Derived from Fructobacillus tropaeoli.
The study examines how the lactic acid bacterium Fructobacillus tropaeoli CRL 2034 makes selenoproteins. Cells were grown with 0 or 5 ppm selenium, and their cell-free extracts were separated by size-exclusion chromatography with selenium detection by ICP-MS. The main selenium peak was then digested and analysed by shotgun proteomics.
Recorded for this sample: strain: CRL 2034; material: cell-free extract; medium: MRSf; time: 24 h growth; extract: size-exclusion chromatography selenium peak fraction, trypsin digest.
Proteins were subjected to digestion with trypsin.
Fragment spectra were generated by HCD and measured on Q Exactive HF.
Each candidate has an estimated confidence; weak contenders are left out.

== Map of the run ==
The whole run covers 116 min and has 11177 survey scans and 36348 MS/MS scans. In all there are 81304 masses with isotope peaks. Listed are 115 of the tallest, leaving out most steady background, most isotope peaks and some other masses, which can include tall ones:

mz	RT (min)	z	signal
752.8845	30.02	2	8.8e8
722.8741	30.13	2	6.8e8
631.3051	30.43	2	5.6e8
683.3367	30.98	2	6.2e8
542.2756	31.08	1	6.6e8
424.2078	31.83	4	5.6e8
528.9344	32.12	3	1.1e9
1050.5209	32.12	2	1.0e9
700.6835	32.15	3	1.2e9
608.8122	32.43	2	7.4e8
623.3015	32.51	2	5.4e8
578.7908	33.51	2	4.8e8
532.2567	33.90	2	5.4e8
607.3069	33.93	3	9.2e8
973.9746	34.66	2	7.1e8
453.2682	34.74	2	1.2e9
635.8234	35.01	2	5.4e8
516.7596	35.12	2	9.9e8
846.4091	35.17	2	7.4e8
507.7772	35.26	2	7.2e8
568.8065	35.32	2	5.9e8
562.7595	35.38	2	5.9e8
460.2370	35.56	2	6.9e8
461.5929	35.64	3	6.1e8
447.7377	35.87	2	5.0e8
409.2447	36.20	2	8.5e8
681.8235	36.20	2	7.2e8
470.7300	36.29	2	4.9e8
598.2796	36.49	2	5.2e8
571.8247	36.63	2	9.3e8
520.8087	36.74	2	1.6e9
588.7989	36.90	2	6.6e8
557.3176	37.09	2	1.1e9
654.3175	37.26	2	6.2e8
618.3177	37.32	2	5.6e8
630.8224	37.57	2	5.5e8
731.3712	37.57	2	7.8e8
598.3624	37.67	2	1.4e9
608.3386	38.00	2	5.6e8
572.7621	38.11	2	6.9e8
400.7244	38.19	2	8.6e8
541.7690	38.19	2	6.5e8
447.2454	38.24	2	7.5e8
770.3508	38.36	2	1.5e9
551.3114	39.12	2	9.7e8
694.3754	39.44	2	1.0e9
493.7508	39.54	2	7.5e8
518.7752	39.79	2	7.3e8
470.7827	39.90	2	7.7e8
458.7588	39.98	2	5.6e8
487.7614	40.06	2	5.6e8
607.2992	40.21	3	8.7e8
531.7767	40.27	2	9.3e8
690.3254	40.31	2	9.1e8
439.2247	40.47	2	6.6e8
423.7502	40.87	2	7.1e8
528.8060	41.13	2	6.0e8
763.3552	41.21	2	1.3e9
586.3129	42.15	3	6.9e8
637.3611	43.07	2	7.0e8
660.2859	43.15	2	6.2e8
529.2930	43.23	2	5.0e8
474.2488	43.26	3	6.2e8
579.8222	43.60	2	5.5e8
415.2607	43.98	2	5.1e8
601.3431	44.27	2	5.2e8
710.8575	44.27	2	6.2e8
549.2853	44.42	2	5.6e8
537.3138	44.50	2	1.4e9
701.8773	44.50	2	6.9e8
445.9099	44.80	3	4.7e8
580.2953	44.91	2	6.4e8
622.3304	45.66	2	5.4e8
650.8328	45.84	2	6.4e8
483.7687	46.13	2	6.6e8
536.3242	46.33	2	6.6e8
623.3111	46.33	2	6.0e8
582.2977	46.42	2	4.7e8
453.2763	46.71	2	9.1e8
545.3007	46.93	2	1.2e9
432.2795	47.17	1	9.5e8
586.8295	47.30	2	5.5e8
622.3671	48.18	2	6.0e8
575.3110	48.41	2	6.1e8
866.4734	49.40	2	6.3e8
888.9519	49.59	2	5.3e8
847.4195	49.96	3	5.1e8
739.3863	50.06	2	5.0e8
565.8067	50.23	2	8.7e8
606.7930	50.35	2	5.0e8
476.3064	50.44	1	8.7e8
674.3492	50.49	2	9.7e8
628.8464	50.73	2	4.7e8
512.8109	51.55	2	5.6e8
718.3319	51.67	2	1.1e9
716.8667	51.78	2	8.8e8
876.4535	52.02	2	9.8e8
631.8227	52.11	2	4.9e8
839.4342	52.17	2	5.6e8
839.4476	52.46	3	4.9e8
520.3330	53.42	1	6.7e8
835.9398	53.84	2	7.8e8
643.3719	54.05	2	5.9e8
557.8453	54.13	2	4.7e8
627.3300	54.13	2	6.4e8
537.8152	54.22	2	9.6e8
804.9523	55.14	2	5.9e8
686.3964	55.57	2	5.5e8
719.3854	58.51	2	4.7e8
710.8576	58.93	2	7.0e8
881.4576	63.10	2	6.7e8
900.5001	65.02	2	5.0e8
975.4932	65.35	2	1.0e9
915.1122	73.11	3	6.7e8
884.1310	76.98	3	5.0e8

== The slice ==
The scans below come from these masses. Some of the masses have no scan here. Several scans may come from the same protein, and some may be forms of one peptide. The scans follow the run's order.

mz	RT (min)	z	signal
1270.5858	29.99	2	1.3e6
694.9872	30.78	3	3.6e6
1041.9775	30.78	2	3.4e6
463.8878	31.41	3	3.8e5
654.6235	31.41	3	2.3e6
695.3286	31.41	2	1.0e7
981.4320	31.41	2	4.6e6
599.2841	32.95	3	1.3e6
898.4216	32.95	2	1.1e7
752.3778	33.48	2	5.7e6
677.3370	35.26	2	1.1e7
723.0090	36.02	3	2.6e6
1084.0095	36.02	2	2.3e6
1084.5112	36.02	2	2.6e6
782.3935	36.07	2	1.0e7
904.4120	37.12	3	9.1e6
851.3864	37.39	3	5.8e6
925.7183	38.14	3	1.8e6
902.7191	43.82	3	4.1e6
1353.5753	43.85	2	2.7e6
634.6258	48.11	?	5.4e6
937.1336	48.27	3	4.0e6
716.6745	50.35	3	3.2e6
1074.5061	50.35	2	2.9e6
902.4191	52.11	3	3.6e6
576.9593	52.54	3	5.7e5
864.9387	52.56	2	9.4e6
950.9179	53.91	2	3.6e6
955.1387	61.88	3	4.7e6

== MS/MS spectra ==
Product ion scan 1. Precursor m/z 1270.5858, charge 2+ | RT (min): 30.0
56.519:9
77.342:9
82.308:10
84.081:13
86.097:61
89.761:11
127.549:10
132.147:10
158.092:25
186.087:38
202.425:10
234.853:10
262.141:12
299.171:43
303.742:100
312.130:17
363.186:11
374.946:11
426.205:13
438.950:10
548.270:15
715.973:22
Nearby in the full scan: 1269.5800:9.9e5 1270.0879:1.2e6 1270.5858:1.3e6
Best hit: NALSGSTTTPTNAAQQSGSDTANTDK at M+2
Reliability: 60%
Runners-up: none found
What each peak is:
84.08: imm K-NH3
86.10: imm L/I
158.09: a2
186.09: b2
262.14: y2
299.17: b3
363.19: y3
548.27: y5

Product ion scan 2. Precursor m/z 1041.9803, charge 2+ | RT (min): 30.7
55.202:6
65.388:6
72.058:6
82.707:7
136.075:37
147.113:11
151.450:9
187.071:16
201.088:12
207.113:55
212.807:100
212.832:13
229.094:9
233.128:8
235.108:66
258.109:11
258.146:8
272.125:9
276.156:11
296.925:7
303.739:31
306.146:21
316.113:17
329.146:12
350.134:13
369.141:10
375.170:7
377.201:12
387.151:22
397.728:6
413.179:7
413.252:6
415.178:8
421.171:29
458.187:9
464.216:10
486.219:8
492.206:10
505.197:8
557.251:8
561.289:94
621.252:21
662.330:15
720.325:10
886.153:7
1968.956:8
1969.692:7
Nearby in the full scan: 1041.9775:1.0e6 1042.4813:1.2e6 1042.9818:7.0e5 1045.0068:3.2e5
Best hit: AYADAEVNNTTPSSTPSTEK
Reliability: 99%
Runners-up: none found
What each peak is:
136.08: imm Y
147.11: y1
187.07: AD internal
201.09: AE internal
207.11: a2
229.09: NN internal
235.11: b2
258.11: ADA internal
258.15: y2-H2O
272.13: PSS internal
276.16: y2
306.15: b3
316.11: DAE internal
350.13: YAD internal
377.20: y3
387.15: ADAE internal
421.17: b4
464.22: a5
492.21: b5
561.29: y5
621.25: b6
662.33: y6
720.33: b7

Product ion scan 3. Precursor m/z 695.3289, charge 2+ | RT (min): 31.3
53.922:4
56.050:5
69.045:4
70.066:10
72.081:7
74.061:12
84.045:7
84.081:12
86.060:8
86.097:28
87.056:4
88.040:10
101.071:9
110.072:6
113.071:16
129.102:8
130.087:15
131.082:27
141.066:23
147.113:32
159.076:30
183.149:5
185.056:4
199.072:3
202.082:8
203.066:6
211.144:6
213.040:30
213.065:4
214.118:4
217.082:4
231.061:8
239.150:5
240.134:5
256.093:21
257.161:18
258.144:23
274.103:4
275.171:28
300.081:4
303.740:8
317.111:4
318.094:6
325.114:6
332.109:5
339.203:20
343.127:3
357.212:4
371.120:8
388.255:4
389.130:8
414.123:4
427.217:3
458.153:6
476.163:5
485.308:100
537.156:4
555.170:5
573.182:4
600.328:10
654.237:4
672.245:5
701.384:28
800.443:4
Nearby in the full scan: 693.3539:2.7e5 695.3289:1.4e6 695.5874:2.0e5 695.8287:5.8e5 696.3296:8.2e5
Best hit: GTDDSNVTDPIQK
Reliability: 99%
Runners-up: none found
What each peak is:
70.07: imm P
72.08: imm V
74.06: imm T
84.05: imm Q-NH3
84.08: imm K-NH3
86.10: imm L/I
87.06: imm N
88.04: imm D
101.07: imm Q
129.10: y1-H2O
130.09: y1-NH3
131.08: a2
141.07: b2-H2O
147.11: y1
159.08: b2
183.15: PI-CO internal
185.06: DS-H2O internal
199.07: TD-H2O internal
202.08: SN internal
203.07: DS internal
211.14: PI internal
214.12: NV internal
217.08: TD internal
231.06: DD internal
256.09: b3-H2O
257.16: y2-H2O
258.14: y2-NH3
274.10: b3
275.17: y2
300.08: DDS-H2O internal
317.11: DSN internal
318.09: DDS internal
332.11: TDD internal
339.20: PIQ internal
371.12: b4-H2O
388.26: y3
389.13: b4
427.22: TDPI internal
458.15: b5-H2O
476.16: b5
485.31: y4
573.18: b6-NH3
672.25: b7-NH3
701.38: y6
800.44: y7

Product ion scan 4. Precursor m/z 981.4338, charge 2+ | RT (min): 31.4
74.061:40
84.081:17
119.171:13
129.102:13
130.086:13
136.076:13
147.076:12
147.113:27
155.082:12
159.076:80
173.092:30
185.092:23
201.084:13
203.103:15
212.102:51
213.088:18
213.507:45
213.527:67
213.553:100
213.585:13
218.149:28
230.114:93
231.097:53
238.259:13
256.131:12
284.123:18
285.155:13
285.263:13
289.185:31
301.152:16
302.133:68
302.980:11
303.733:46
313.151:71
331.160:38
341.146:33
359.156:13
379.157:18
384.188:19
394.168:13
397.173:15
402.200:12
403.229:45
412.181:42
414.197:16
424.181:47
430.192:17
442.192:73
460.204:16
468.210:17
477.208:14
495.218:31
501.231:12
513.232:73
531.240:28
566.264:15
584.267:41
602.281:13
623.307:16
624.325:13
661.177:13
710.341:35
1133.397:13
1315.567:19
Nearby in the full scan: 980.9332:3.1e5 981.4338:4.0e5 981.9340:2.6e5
Best hit: TGATEAAGYDDAQSGYNAAK at M+1
Reliability: 99%
Runners-up: none found
What each peak is:
74.06: a1
84.08: imm K-NH3
129.10: y1-H2O
130.09: y1-NH3
136.08: imm Y
147.11: y1
155.08: AT-H2O internal
159.08: b2
173.09: AT internal
203.10: TE-CO internal
212.10: b3-H2O
213.09: TE-H2O internal
218.15: y2
230.11: b3
231.10: TE internal
284.12: ATE-H2O internal
289.19: y3
302.13: ATE internal
313.15: b4-H2O
331.16: b4
359.16: GATE internal
403.23: y4
442.19: b5-H2O
460.20: b5
513.23: b6-H2O
531.24: b6
584.27: b7-H2O
602.28: b7
623.31: y6
710.34: y7

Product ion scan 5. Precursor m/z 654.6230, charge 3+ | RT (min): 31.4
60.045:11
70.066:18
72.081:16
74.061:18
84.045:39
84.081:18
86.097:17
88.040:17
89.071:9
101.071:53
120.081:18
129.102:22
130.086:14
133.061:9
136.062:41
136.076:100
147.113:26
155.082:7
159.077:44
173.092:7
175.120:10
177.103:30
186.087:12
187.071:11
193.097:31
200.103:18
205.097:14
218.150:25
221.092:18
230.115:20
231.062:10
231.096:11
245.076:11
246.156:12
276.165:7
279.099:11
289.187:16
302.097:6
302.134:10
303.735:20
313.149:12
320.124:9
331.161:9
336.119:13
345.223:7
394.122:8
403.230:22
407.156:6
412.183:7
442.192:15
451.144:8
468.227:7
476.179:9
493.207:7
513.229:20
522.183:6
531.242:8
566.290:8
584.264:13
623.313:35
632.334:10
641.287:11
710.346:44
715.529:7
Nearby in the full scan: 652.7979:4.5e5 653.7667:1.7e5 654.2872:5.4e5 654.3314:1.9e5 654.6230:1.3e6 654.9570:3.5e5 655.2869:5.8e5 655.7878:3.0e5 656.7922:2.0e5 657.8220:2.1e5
Best hit: TGATEAAGYDDAQSGYNAAK at M+1
Reliability: 99%
Runners-up: none found
What each peak is:
60.05: imm S
74.06: y1²⁺
84.05: imm E-H2O
84.08: imm K-NH3
88.04: imm D
101.07: imm Q
129.10: y1-H2O
130.09: y1-NH3
136.08: imm Y
147.11: y1
155.08: AT-H2O internal
159.08: b2
173.09: AT internal
186.09: NA internal
187.07: DA internal
193.10: GY-CO internal
200.10: AQ internal
218.15: y2
221.09: GY internal
230.12: b3
231.06: DD internal
231.10: TE internal
279.10: YD internal
289.19: y3
302.10: DDA internal
302.13: ATE internal
313.15: b4-H2O
331.16: b4
336.12: GYD internal
394.12: YDD internal
403.23: y4
407.16: AGYD internal
442.19: b5-H2O
451.14: GYDD internal
513.23: b6-H2O
531.24: b6
566.29: y5
584.26: b7-H2O
623.31: y6
641.29: b8-H2O
710.35: y7

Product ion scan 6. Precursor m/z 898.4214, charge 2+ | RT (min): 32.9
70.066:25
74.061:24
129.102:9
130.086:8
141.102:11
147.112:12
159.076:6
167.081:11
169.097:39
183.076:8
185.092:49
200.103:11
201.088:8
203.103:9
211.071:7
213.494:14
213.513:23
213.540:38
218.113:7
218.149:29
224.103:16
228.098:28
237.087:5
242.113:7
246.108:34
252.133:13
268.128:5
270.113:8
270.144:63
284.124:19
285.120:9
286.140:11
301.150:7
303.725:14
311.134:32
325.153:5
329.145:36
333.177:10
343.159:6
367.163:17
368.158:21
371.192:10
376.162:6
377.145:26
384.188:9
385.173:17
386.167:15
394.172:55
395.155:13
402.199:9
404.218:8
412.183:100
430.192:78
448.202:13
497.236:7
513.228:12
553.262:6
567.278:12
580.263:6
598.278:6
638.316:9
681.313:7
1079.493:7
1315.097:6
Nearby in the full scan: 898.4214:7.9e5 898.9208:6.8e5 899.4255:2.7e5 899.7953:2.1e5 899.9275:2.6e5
Best hit: SGTTTPATPADSAAYADAK
Reliability: 99%
Runners-up: none found
What each peak is:
70.07: imm P
74.06: imm T
129.10: y1-H2O
130.09: y1-NH3
147.11: y1
218.11: a3
218.15: y2
228.10: b3-H2O
246.11: b3
252.13: TPA-H2O internal
270.14: TPA internal
284.12: PAD internal
329.15: b4-H2O
333.18: y3
371.19: TTPA internal
385.17: TPAD internal
404.22: y4
430.19: b5-H2O
448.20: b5
513.23: PADSAA internal
553.26: PATPAD internal
567.28: y5
598.28: b7-H2O
638.32: y6
1079.49: y11

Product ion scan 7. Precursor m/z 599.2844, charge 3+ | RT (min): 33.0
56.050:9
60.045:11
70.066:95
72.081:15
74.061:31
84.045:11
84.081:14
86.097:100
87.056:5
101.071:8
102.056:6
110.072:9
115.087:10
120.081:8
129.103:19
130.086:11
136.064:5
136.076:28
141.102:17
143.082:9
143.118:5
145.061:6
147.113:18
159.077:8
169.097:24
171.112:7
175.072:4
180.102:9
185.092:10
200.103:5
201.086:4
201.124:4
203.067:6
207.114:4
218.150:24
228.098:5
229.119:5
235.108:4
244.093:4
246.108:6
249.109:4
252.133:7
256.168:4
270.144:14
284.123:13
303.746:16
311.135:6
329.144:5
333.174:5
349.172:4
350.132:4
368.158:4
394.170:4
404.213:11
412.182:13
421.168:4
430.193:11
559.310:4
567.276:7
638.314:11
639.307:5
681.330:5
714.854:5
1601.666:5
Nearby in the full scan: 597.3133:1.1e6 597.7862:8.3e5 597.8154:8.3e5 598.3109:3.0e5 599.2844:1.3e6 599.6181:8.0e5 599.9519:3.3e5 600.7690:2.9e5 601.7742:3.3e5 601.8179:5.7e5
The same neutral mass as scan 6, in a different charge state and at about the same time. The peaks in common include that scan's b3, y1, y2, y3, y4, y5 and y6.
Best hit: SGTTTPATPADSAAYADAK
Reliability: 90%
Runners-up: none found
What each peak is:
60.05: a1
70.07: imm P
74.06: y1²⁺
84.08: imm K-NH3
129.10: y1-H2O
130.09: y1-NH3
136.08: imm Y
145.06: b2
147.11: y1
201.12: y2-NH3
218.15: y2
228.10: b3-H2O
246.11: b3
252.13: TPA-H2O internal
270.14: TPA internal
284.12: PAD internal
329.14: b4-H2O
333.17: y3
350.13: YAD internal
404.21: y4
421.17: AYAD internal
430.19: b5-H2O
567.28: y5
638.31: y6

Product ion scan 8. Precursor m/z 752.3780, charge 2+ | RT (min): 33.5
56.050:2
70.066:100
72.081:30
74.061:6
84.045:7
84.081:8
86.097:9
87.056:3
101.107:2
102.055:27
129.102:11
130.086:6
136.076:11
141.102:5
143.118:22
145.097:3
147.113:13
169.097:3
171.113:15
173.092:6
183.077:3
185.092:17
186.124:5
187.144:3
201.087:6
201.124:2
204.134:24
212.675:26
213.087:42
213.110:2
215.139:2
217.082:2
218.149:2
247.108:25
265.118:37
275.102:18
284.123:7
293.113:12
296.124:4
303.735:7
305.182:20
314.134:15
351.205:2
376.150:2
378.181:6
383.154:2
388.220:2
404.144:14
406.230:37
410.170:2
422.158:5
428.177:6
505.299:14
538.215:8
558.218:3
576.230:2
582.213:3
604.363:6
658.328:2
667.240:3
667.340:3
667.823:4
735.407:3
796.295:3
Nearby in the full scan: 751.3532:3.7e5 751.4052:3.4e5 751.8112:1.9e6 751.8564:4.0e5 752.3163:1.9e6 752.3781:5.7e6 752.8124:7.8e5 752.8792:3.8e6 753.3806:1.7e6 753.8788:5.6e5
Best hit: VAPDTNGNMVVTTGK
Reliability: 99%
Runners-up: none found
What each peak is:
70.07: imm P
72.08: imm V
74.06: imm T
84.08: imm K-NH3
87.06: imm N
101.11: imm K
129.10: y1-H2O
130.09: y1-NH3
141.10: AP-CO internal
143.12: a2
147.11: y1
169.10: AP internal
171.11: b2
185.09: PD-CO internal
186.12: y2-H2O
201.12: VT internal
204.13: y2
213.09: PD internal
217.08: DT internal
284.12: APD internal
296.12: PDT-H2O internal
305.18: y3
314.13: PDT internal
388.22: y4-H2O
406.23: y4
428.18: PDTN internal
505.30: y5
604.36: y6
735.41: y7

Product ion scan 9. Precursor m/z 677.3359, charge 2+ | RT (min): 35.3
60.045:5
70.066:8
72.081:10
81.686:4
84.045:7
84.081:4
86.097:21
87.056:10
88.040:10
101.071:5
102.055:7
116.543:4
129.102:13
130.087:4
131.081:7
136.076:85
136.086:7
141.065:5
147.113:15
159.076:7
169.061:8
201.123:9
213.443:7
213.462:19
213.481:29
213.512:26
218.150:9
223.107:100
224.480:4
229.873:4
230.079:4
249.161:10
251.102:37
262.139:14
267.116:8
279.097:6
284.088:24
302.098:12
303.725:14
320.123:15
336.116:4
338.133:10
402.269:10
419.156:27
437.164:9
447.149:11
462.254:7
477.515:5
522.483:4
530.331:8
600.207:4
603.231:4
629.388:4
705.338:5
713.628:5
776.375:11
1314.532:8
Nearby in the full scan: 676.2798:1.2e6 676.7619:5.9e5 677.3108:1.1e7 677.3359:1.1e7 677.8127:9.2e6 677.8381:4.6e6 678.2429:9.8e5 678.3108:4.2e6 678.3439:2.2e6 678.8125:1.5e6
Best hit: SYSANSDVQALAK
Reliability: 99%
Runners-up: none found
What each peak is:
60.05: a1
72.08: imm V
84.05: imm Q-NH3
84.08: imm K-NH3
86.10: imm L/I
87.06: imm N
88.04: imm D
101.07: imm Q
129.10: y1-H2O
130.09: y1-NH3
131.08: SA-CO internal
136.08: imm Y
141.07: SA-H2O internal
147.11: y1
159.08: SA internal
201.12: y2-NH3
218.15: y2
223.11: a2
251.10: b2
320.12: b3-H2O
338.13: b3
402.27: y4
530.33: y5
629.39: y6
Looks chimeric with: EGDYLANETVDK, charge 2, m/z 677.31; its peaks: y2 262.14, b3 302.10, y4 462.25, y6 705.34, y7 776.38

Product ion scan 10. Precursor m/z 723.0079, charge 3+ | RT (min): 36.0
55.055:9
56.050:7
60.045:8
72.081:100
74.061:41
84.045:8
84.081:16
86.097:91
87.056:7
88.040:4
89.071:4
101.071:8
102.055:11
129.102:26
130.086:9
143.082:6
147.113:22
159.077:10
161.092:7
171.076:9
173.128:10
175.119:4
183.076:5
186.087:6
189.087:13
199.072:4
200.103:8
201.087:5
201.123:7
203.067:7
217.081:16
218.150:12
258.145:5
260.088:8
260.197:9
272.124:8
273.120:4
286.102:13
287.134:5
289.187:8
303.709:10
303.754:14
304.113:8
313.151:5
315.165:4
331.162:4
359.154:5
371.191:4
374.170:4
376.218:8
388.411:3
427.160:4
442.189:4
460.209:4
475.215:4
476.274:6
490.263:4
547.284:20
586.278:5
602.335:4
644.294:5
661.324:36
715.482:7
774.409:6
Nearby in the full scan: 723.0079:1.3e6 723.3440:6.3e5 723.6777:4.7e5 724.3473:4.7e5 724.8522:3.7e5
Best hit: TSTGQSGISDGVTDSINGNSAAK
Reliability: 90%
Runners-up: none found
What each peak is:
60.05: imm S
72.08: imm V
74.06: y1²⁺
84.05: imm Q-NH3
84.08: imm K-NH3
86.10: imm L/I
87.06: imm N
88.04: imm D
101.07: imm Q
129.10: y1-H2O
130.09: y1-NH3
143.08: AA internal
147.11: y1
159.08: TG internal
161.09: a2
171.08: b2-H2O
186.09: GQ internal
189.09: b2
199.07: TD-H2O internal
201.12: y2-NH3
203.07: SD internal
217.08: TD internal
218.15: y2
258.15: SGI internal
260.09: SDG internal
272.12: b3-H2O
273.12: GQS internal
286.10: TDS-H2O internal
287.13: TGQ internal
289.19: y3
304.11: TDS internal
315.17: SIN internal
359.15: SDGV internal
374.17: STGQ internal
376.22: y4
475.22: b5
490.26: y5
547.28: y6
644.29: y7-NH3
661.32: y7
774.41: y8

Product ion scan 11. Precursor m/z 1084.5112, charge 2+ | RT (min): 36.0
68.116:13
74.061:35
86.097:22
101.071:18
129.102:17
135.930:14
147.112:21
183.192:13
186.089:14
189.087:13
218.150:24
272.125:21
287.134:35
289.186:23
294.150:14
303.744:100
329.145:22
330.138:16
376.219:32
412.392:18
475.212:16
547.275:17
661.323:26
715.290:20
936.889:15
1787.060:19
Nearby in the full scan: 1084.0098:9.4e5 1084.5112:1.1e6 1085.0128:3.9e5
Best hit: TSTGQSGISDGVTDSINGNSAAK at M+1
Reliability: 90%
Runners-up: none found
What each peak is:
74.06: a1
86.10: imm L/I
101.07: imm Q
129.10: y1-H2O
147.11: y1
189.09: b2
218.15: y2
272.13: b3-H2O
287.13: TGQ internal
289.19: y3
329.15: b4-H2O
330.14: GQSG internal
376.22: y4
475.21: b5
547.28: y6
661.32: y7

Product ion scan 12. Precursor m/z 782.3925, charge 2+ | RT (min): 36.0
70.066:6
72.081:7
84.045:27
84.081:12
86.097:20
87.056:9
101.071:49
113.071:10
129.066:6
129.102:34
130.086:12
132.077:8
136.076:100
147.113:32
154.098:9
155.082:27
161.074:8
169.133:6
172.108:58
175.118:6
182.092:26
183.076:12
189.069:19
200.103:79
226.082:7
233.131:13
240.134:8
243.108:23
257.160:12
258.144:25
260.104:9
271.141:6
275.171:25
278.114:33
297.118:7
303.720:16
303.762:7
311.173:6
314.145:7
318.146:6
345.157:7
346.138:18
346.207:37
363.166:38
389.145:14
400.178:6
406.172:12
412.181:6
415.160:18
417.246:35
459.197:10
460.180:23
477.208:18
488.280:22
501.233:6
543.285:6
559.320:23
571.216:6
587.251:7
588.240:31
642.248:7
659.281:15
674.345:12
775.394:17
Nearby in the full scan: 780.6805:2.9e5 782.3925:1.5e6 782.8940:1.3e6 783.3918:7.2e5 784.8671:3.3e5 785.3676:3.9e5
Best hit: QAYNQALTDAAAAQK
Reliability: 99%
Runners-up: none found
What each peak is:
84.05: imm Q-NH3
84.08: imm K-NH3
86.10: imm L/I
87.06: imm N
101.07: a1
129.10: y1-H2O
130.09: y1-NH3
136.08: imm Y
147.11: y1
172.11: a2
182.09: b2-H2O
183.08: b2-NH3
200.10: b2
243.11: NQ internal
257.16: y2-H2O
258.14: y2-NH3
271.14: AAQ internal
275.17: y2
278.11: YN internal
314.15: NQA internal
345.16: b3-H2O
346.14: b3-NH3
346.21: y3
363.17: b3
406.17: YNQ internal
417.25: y4
459.20: b4-H2O
460.18: b4-NH3
477.21: b4
488.28: y5
559.32: y6
587.25: b5-H2O
588.24: b5-NH3
659.28: b6-NH3
674.35: y7
775.39: y8

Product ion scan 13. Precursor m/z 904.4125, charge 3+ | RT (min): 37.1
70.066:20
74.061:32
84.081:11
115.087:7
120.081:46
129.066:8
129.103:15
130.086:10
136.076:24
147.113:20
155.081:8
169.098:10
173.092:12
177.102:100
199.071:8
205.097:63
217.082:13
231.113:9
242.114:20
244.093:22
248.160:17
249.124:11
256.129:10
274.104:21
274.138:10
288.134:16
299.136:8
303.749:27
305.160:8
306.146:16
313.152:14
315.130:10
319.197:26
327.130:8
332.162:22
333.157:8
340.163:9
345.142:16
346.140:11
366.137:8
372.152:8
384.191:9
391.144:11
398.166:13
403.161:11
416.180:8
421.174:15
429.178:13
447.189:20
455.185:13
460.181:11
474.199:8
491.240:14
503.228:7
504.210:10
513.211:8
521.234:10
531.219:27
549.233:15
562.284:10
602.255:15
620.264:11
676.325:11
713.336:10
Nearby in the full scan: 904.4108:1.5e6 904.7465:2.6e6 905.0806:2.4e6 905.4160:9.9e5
Best hit: GFTDGAAGTTATSSDPAYVAGHNAGDATK
Reliability: 90%
Runners-up: none found
What each peak is:
70.07: imm P
74.06: y1²⁺
84.08: imm K-NH3
120.08: imm F
129.07: GA internal
129.10: y1-H2O
130.09: y1-NH3
136.08: imm Y
147.11: y1
155.08: TA-H2O internal
169.10: PA internal
173.09: TA internal
177.10: a2
199.07: TD-H2O internal
205.10: b2
217.08: TD internal
231.11: FT-H2O internal
244.09: DGA internal
248.16: y2
249.12: FT internal
256.13: TTA-H2O internal
274.10: TDG internal
274.14: TTA internal
288.13: b3-H2O
306.15: b3
315.13: DGAA internal
319.20: y3
332.16: PAY internal
345.14: TDGA internal
391.14: TSSD internal
403.16: b4-H2O
421.17: b4
447.19: DPAY internal
460.18: b5-H2O
491.24: y5
521.23: a6
531.22: b6-H2O
549.23: b6
562.28: y6
602.26: b7-H2O
620.26: b7
676.33: y7

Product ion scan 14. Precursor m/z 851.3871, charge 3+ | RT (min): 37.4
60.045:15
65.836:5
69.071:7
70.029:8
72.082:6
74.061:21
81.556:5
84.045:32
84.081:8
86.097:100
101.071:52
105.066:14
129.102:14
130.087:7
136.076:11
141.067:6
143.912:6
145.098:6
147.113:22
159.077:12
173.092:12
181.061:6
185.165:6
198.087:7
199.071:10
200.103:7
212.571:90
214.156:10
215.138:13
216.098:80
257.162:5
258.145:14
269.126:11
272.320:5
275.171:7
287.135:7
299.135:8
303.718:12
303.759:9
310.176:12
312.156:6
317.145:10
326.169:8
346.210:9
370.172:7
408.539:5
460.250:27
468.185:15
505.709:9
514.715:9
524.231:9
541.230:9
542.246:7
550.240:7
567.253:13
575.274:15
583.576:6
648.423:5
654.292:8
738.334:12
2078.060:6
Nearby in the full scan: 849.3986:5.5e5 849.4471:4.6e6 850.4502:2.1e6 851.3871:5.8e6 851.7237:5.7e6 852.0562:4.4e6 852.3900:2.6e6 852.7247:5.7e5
Best hit: N[Deamidated]GTGHVSGTDTASQITNTAYDNAQK
Reliability: 80%
Runners-up: none found
What each peak is:
60.05: imm S
72.08: imm V
74.06: y1²⁺
84.05: imm Q-NH3
84.08: imm K-NH3
86.10: imm L/I
101.07: imm Q
129.10: y1-H2O
130.09: y1-NH3
136.08: imm Y
147.11: y1
198.09: GTG-H2O internal
216.10: GTG internal
257.16: y2-H2O
258.15: y2-NH3
269.13: ASQ-H2O internal
275.17: y2
287.14: ASQ internal
299.14: TNT-H2O internal
317.15: TNT internal
346.21: y3
460.25: y4
468.19: b5
505.71: b11-H2O²⁺
514.72: b11²⁺
541.23: b12-H2O²⁺
550.24: b12²⁺
567.25: b6
575.27: y5
654.29: b7
738.33: y6

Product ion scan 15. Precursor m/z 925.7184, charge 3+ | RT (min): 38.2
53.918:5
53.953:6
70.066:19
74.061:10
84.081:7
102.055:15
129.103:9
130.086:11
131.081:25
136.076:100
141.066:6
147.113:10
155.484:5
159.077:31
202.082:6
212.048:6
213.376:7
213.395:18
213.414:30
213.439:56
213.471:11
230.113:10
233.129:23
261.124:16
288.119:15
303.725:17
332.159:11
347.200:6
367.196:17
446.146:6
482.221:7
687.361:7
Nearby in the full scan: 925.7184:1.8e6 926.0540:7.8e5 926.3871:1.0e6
Best hit: SAEPYATQTDNDYTN[Deamidated]GYNSAQDGYK at M+1
Reliability: 40%
Runners-up: SAEPYATQTDN[Deamidated]DYTNGYNSAQDGYK at M+1, 10%; SAEPYATQTDNDYTNGYN[Deamidated]SAQDGYK at M+1, 5%
What each peak is (best match):
70.07: imm P
74.06: y1²⁺
84.08: imm K-NH3
102.06: imm E
129.10: y1-H2O
130.09: y1-NH3
131.08: a2
136.08: imm Y
141.07: b2-H2O
147.11: y1
159.08: b2
202.08: NS internal
230.11: TQ internal
233.13: PY-CO internal
261.12: PY internal
288.12: b3
332.16: y6-H2O²⁺
367.20: y3
482.22: y4

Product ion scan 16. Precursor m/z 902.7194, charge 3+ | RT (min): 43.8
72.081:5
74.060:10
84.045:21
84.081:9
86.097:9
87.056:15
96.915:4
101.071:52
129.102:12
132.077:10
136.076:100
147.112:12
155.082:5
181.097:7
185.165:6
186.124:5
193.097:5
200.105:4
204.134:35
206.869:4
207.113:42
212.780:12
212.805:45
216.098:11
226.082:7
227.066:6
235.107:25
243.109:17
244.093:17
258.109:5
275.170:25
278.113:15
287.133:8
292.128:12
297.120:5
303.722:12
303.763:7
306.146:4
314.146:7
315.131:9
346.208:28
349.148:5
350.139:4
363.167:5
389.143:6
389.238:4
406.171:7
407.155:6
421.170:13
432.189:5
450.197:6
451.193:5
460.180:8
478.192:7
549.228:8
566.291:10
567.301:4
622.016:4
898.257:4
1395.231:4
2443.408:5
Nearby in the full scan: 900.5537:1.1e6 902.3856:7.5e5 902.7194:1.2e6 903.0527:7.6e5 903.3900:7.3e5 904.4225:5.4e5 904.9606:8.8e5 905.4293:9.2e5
Best hit: AYQDAYNTAYNQATDGYNDGYAAGK at M+1
Reliability: 85%
Runners-up: none found
What each peak is:
74.06: y1²⁺
84.05: imm Q-NH3
84.08: imm K-NH3
87.06: imm N
101.07: imm Q
129.10: y1-H2O
136.08: imm Y
147.11: y1
186.12: y2-H2O
204.13: y2
207.11: a2
216.10: NT internal
235.11: b2
243.11: NQ internal
244.09: QD internal
275.17: y3
278.11: YN internal
287.13: NTA internal
292.13: YQ internal
306.15: YAA internal
314.15: NQA internal
315.13: QDA internal
346.21: y4
349.15: AYN internal
363.17: b3
406.17: YNQ internal
407.16: YQD internal
450.20: a4
460.18: b4-H2O
478.19: b4
549.23: b5
566.29: y6

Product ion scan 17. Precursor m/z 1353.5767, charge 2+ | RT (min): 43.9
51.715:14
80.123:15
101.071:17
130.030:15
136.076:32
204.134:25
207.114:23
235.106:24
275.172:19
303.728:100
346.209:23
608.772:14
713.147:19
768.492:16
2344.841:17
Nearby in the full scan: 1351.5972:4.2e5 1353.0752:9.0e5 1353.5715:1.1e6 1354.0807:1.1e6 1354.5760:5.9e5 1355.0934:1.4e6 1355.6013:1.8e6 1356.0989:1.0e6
Best hit: AYQDAYNTAYNQATDGYNDGYAAGK at M+1
Reliability: 60%
Runners-up: none found
What each peak is:
101.07: imm Q
136.08: imm Y
204.13: y2
207.11: a2
235.11: b2
275.17: y3
346.21: y4

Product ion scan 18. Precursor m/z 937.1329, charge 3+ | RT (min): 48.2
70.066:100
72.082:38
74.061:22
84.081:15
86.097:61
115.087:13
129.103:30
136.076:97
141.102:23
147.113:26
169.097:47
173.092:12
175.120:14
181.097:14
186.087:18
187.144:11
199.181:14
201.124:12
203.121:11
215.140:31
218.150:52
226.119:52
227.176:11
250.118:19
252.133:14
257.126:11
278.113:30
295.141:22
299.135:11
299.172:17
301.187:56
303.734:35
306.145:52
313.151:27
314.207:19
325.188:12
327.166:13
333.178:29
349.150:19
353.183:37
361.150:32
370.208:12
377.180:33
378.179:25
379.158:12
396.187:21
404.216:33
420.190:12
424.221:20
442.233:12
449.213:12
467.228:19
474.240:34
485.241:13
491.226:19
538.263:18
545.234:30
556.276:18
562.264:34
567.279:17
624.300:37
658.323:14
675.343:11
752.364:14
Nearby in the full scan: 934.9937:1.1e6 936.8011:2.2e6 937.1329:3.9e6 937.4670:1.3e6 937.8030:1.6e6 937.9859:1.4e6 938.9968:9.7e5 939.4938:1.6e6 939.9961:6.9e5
Best hit: AAYANALANPTATAPAGSTAATVQGYADAK at M+1
Reliability: 90%
Runners-up: none found
What each peak is:
70.07: imm P
72.08: imm V
74.06: y1²⁺
84.08: imm K-NH3
86.10: imm L/I
115.09: a2
129.10: y1-H2O
136.08: imm Y
141.10: AP-CO internal
147.11: y1
169.10: AP internal
173.09: TA internal
186.09: AN internal
201.12: y2-NH3
218.15: y2
226.12: PAG internal
257.13: ANA internal
295.14: NPT-H2O internal
299.17: NAL internal
306.15: b3
313.15: NPT internal
333.18: y3
349.15: YAN internal
370.21: ANAL internal
377.18: b4
404.22: y4
420.19: AYAN internal
442.23: PTATA internal
491.23: b5
545.23: b6-NH3
562.26: b6
567.28: y5
624.30: y6
658.32: b7-NH3
675.34: b7
752.36: y7

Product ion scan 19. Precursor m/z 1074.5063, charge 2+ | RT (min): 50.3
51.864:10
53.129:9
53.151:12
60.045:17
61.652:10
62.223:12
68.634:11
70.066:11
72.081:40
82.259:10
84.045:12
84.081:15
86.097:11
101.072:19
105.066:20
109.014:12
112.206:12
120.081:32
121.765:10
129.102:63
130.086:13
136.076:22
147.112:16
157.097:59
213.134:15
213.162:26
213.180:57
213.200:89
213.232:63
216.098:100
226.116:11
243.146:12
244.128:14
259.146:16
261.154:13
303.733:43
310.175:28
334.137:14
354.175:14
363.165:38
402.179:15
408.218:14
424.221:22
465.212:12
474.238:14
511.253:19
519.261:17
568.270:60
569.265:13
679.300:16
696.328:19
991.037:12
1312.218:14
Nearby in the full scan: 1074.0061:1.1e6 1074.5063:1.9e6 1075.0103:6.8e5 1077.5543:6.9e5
Best hit: GVSQFFADEQAGTIQGSNYK at M+1
Reliability: 90%
Runners-up: none found
What each peak is:
60.05: imm S
72.08: imm V
84.05: imm E-H2O
84.08: imm K-NH3
86.10: imm L/I
101.07: imm Q
120.08: imm F
129.10: a2
130.09: y1-NH3
136.08: imm Y
147.11: y1
157.10: b2
226.12: b3-H2O
244.13: b3
310.18: y2
334.14: FAD internal
354.18: b4-H2O
363.17: SQF internal
424.22: y3
511.25: y4
519.26: b5
568.27: y5
679.30: y6-NH3
696.33: y6

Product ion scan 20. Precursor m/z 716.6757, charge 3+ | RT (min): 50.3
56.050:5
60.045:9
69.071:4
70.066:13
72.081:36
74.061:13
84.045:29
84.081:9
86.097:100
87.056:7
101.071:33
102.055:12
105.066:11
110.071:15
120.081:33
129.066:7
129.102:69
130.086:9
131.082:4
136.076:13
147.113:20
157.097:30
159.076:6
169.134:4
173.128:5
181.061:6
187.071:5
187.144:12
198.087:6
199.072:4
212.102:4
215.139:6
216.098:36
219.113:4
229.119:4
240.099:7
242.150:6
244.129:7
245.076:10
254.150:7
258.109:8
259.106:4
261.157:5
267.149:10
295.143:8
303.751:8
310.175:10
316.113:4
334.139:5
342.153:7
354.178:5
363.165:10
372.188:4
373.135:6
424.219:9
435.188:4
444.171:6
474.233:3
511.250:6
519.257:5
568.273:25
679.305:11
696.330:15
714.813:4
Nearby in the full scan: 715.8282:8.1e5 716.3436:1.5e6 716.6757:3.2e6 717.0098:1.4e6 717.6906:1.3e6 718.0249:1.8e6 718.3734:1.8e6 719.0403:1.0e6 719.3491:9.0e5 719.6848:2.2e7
Best hit: GVSQFFADEQAGTIQGSNYK at M+1
Reliability: 99%
Runners-up: none found
What each peak is:
60.05: imm S
72.08: imm V
74.06: y1²⁺
84.05: imm E-H2O
84.08: imm K-NH3
86.10: imm L/I
87.06: imm N
101.07: imm Q
102.06: imm E
120.08: imm F
129.07: AG internal
129.10: a2
130.09: y1-NH3
131.08: GT-CO internal
136.08: imm Y
147.11: y1
157.10: b2
159.08: GT internal
187.07: AD internal
187.14: TI-CO internal
198.09: SQ-H2O internal
215.14: TI internal
216.10: SQ internal
219.11: FA internal
240.10: EQ-H2O internal
242.15: IQ internal
244.13: b3
245.08: DE internal
258.11: EQ internal
267.15: FF-CO internal
295.14: FF internal
310.18: y2
316.11: ADE internal
334.14: FAD internal
354.18: b4-H2O
363.17: SQF internal
372.19: b4
373.14: DEQ internal
424.22: y3
444.17: ADEQ internal
511.25: y4
519.26: b5
568.27: y5
679.31: y6-NH3
696.33: y6

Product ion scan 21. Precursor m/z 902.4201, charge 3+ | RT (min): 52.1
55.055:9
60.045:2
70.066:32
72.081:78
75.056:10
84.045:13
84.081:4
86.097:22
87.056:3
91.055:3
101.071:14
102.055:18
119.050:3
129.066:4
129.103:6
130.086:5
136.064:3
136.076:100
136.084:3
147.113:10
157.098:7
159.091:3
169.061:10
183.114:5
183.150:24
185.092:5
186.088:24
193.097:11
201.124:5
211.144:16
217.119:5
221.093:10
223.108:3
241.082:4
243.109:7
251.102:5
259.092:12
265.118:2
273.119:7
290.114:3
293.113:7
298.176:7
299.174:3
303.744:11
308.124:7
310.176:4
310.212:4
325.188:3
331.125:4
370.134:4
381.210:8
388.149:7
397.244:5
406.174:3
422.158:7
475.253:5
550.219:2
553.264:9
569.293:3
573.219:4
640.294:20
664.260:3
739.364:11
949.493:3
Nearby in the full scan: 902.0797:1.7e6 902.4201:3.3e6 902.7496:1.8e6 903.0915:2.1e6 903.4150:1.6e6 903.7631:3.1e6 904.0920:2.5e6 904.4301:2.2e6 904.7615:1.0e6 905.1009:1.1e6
Best hit: GQSDGQLNQYEEVGYSPIVSGDAYK at M+1
Reliability: 90%
Runners-up: none found
What each peak is:
60.05: imm S
70.07: imm P
72.08: imm V
84.05: imm E-H2O
84.08: imm K-NH3
86.10: imm L/I
87.06: imm N
101.07: imm Q
102.06: imm E
129.10: y1-H2O
130.09: y1-NH3
136.08: imm Y
147.11: y1
157.10: VG internal
169.06: b2-NH3
183.15: PI-CO internal
185.09: SP internal
186.09: b2
193.10: GY-CO internal
211.14: PI internal
221.09: GY internal
223.11: YS-CO internal
241.08: EE-H2O internal
243.11: NQ internal
251.10: YS internal
259.09: EE internal
265.12: YE-CO internal
273.12: b3
290.11: GYS-H2O internal
293.11: YE internal
298.18: SPI internal
299.17: GQL internal
308.12: GYS internal
310.18: y2
310.21: PIV internal
331.13: QSD internal
370.13: b4-H2O
381.21: y3
388.15: b4
397.24: SPIV internal
406.17: NQY internal
422.16: YEE internal
475.25: y9²⁺
550.22: QYEE internal
553.26: y5
569.29: PIVSGD internal
573.22: b6
640.29: y6
739.36: y7
949.49: y9

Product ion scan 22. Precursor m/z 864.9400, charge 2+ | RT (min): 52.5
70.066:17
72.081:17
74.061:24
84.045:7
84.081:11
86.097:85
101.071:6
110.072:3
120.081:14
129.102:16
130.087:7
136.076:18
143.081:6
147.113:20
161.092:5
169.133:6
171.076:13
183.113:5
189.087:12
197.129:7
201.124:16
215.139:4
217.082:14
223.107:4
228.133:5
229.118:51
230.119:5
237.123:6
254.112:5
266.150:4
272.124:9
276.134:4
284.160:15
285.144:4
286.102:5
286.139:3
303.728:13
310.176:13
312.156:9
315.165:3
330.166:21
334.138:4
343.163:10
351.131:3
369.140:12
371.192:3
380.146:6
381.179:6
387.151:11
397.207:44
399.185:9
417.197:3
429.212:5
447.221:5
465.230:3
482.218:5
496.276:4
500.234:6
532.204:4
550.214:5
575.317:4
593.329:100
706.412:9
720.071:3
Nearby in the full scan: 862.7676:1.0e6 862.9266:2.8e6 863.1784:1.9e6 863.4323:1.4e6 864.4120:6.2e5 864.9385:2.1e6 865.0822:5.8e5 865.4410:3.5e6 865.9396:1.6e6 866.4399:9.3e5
Best hit: IDTSTYDGGIIPVSYK
Reliability: 99%
Runners-up: none found
What each peak is:
70.07: imm P
72.08: imm V
74.06: imm T
84.08: imm K-NH3
86.10: imm L/I
129.10: y1-H2O
130.09: y1-NH3
136.08: imm Y
147.11: y1
161.09: TS-CO internal
169.13: PV-CO internal
171.08: TS-H2O internal
189.09: TS internal
197.13: PV internal
201.12: a2
217.08: DT internal
228.13: GGI internal
229.12: b2
266.15: PVS-H2O internal
284.16: PVS internal
310.18: y2
312.16: b3-H2O
330.17: b3
343.16: DGGI internal
380.15: TYD internal
397.21: y3
399.19: b4-H2O
417.20: b4
447.22: PVSY internal
496.28: y4
500.23: b5-H2O
575.32: y5-H2O
593.33: y5
706.41: y6

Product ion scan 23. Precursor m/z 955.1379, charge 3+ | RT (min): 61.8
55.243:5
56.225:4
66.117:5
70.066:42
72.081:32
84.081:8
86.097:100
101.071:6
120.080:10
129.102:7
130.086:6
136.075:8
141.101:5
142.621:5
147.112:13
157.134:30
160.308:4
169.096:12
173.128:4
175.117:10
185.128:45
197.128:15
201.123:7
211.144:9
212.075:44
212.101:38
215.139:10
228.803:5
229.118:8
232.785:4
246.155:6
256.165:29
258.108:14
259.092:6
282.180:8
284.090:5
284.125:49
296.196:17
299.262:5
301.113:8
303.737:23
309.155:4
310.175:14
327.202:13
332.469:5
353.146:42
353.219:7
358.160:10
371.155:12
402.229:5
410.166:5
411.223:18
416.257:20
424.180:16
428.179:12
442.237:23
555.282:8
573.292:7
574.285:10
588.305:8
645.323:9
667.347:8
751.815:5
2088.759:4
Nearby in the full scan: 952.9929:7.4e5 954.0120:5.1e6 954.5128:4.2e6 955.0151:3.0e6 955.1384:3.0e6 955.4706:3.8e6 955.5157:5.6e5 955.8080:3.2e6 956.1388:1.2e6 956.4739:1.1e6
Best hit: ALAADPGASDTLPADSALANDPLAAYTYK
Reliability: 90%
Runners-up: none found
What each peak is:
70.07: imm P
84.08: imm K-NH3
86.10: imm L/I
129.10: y1-H2O
130.09: y1-NH3
136.08: imm Y
147.11: y1
157.13: a2
185.13: b2
256.17: b3
258.11: AAD internal
282.18: LPA internal
284.13: ADP internal
301.11: AND internal
310.18: y2
327.20: b4
353.22: PLAA internal
371.16: PADS internal
411.22: y3
428.18: YTY internal
574.29: y4
645.32: y5

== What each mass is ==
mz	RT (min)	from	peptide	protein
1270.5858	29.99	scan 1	NALSGSTTTPTNAAQQSGSDTANTDK at M+2 (uncertain)	Gram-positive cocci surface proteins LPxTG domain-containing protein (A0ABM9N162), if the peptide is right
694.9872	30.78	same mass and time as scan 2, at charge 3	AYADAEVNNTTPSSTPSTEK	Gram-positive cocci surface proteins LPxTG domain-containing protein (A0ABM9N162)
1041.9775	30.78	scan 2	AYADAEVNNTTPSSTPSTEK	Gram-positive cocci surface proteins LPxTG domain-containing protein (A0ABM9N162)
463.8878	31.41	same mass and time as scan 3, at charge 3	GTDDSNVTDPIQK	Gram-positive cocci surface proteins LPxTG domain-containing protein (A0ABM9N162)
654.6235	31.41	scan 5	TGATEAAGYDDAQSGYNAAK at M+1	Gram-positive cocci surface proteins LPxTG domain-containing protein (A0ABM9N162)
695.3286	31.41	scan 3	GTDDSNVTDPIQK	Gram-positive cocci surface proteins LPxTG domain-containing protein (A0ABM9N162)
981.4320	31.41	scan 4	TGATEAAGYDDAQSGYNAAK at M+1	Gram-positive cocci surface proteins LPxTG domain-containing protein (A0ABM9N162)
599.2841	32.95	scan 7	SGTTTPATPADSAAYADAK	Gram-positive cocci surface proteins LPxTG domain-containing protein (A0ABM9N162)
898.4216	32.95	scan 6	SGTTTPATPADSAAYADAK	Gram-positive cocci surface proteins LPxTG domain-containing protein (A0ABM9N162)
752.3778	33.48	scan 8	VAPDTNGNMVVTTGK	Gram-positive cocci surface proteins LPxTG domain-containing protein (A0ABM9N162)
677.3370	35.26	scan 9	SYSANSDVQALAK	Gram-positive cocci surface proteins LPxTG domain-containing protein (A0ABM9N162)
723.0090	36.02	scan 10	TSTGQSGISDGVTDSINGNSAAK	Gram-positive cocci surface proteins LPxTG domain-containing protein (A0ABM9N162)
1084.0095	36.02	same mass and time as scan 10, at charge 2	TSTGQSGISDGVTDSINGNSAAK	Gram-positive cocci surface proteins LPxTG domain-containing protein (A0ABM9N162)
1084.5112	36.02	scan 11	TSTGQSGISDGVTDSINGNSAAK at M+1	Gram-positive cocci surface proteins LPxTG domain-containing protein (A0ABM9N162)
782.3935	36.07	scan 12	QAYNQALTDAAAAQK	Gram-positive cocci surface proteins LPxTG domain-containing protein (A0ABM9N162)
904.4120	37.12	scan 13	GFTDGAAGTTATSSDPAYVAGHNAGDATK	Gram-positive cocci surface proteins LPxTG domain-containing protein (A0ABM9N162)
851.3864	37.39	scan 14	N[Deamidated]GTGHVSGTDTASQITNTAYDNAQK (uncertain)	Gram-positive cocci surface proteins LPxTG domain-containing protein (A0ABM9N162), if the peptide is right
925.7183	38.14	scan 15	SAEPYATQTDNDYTN[Deamidated]GYNSAQDGYK at M+1 (only a guess)	Gram-positive cocci surface proteins LPxTG domain-containing protein (A0ABM9N162), if the peptide is right
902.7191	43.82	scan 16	AYQDAYNTAYNQATDGYNDGYAAGK at M+1	Gram-positive cocci surface proteins LPxTG domain-containing protein (A0ABM9N162)
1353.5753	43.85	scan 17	AYQDAYNTAYNQATDGYNDGYAAGK at M+1 (uncertain)	Gram-positive cocci surface proteins LPxTG domain-containing protein (A0ABM9N162), if the peptide is right
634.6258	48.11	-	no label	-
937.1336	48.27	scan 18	AAYANALANPTATAPAGSTAATVQGYADAK at M+1	Gram-positive cocci surface proteins LPxTG domain-containing protein (A0ABM9N162)
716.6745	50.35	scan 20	GVSQFFADEQAGTIQGSNYK at M+1	Gram-positive cocci surface proteins LPxTG domain-containing protein (A0ABM9N162)
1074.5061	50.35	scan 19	GVSQFFADEQAGTIQGSNYK at M+1	Gram-positive cocci surface proteins LPxTG domain-containing protein (A0ABM9N162)
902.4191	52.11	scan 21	GQSDGQLNQYEEVGYSPIVSGDAYK at M+1	Gram-positive cocci surface proteins LPxTG domain-containing protein (A0ABM9N162)
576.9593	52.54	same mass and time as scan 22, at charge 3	IDTSTYDGGIIPVSYK	Gram-positive cocci surface proteins LPxTG domain-containing protein (A0ABM9N162)
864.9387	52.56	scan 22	IDTSTYDGGIIPVSYK	Gram-positive cocci surface proteins LPxTG domain-containing protein (A0ABM9N162)
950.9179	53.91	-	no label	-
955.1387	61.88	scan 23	ALAADPGASDTLPADSALANDPLAAYTYK	Gram-positive cocci surface proteins LPxTG domain-containing protein (A0ABM9N162)

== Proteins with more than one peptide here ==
- Scans 2, 3, 4, 5, 6, 7, 8, 9, 10, 11, 12, 13, 16, 18, 19, 20, 21, 22 and 23: 15 peptides of Gram-positive cocci surface proteins LPxTG domain-containing protein (R53137_KAKDMLNK_01483, A0ABM9N162). These scans cover residues 872-887, 934-971, 1060-1109, 1239-1263, 1336-1364, 1372-1390, 1422-1436, 1455-1467, 1505-1524, 1538-1566, 1644-1656, 1723-1742 and 1817-1841 of its 3096 residues. Scans 1, 14, 15 and 17 may belong here too.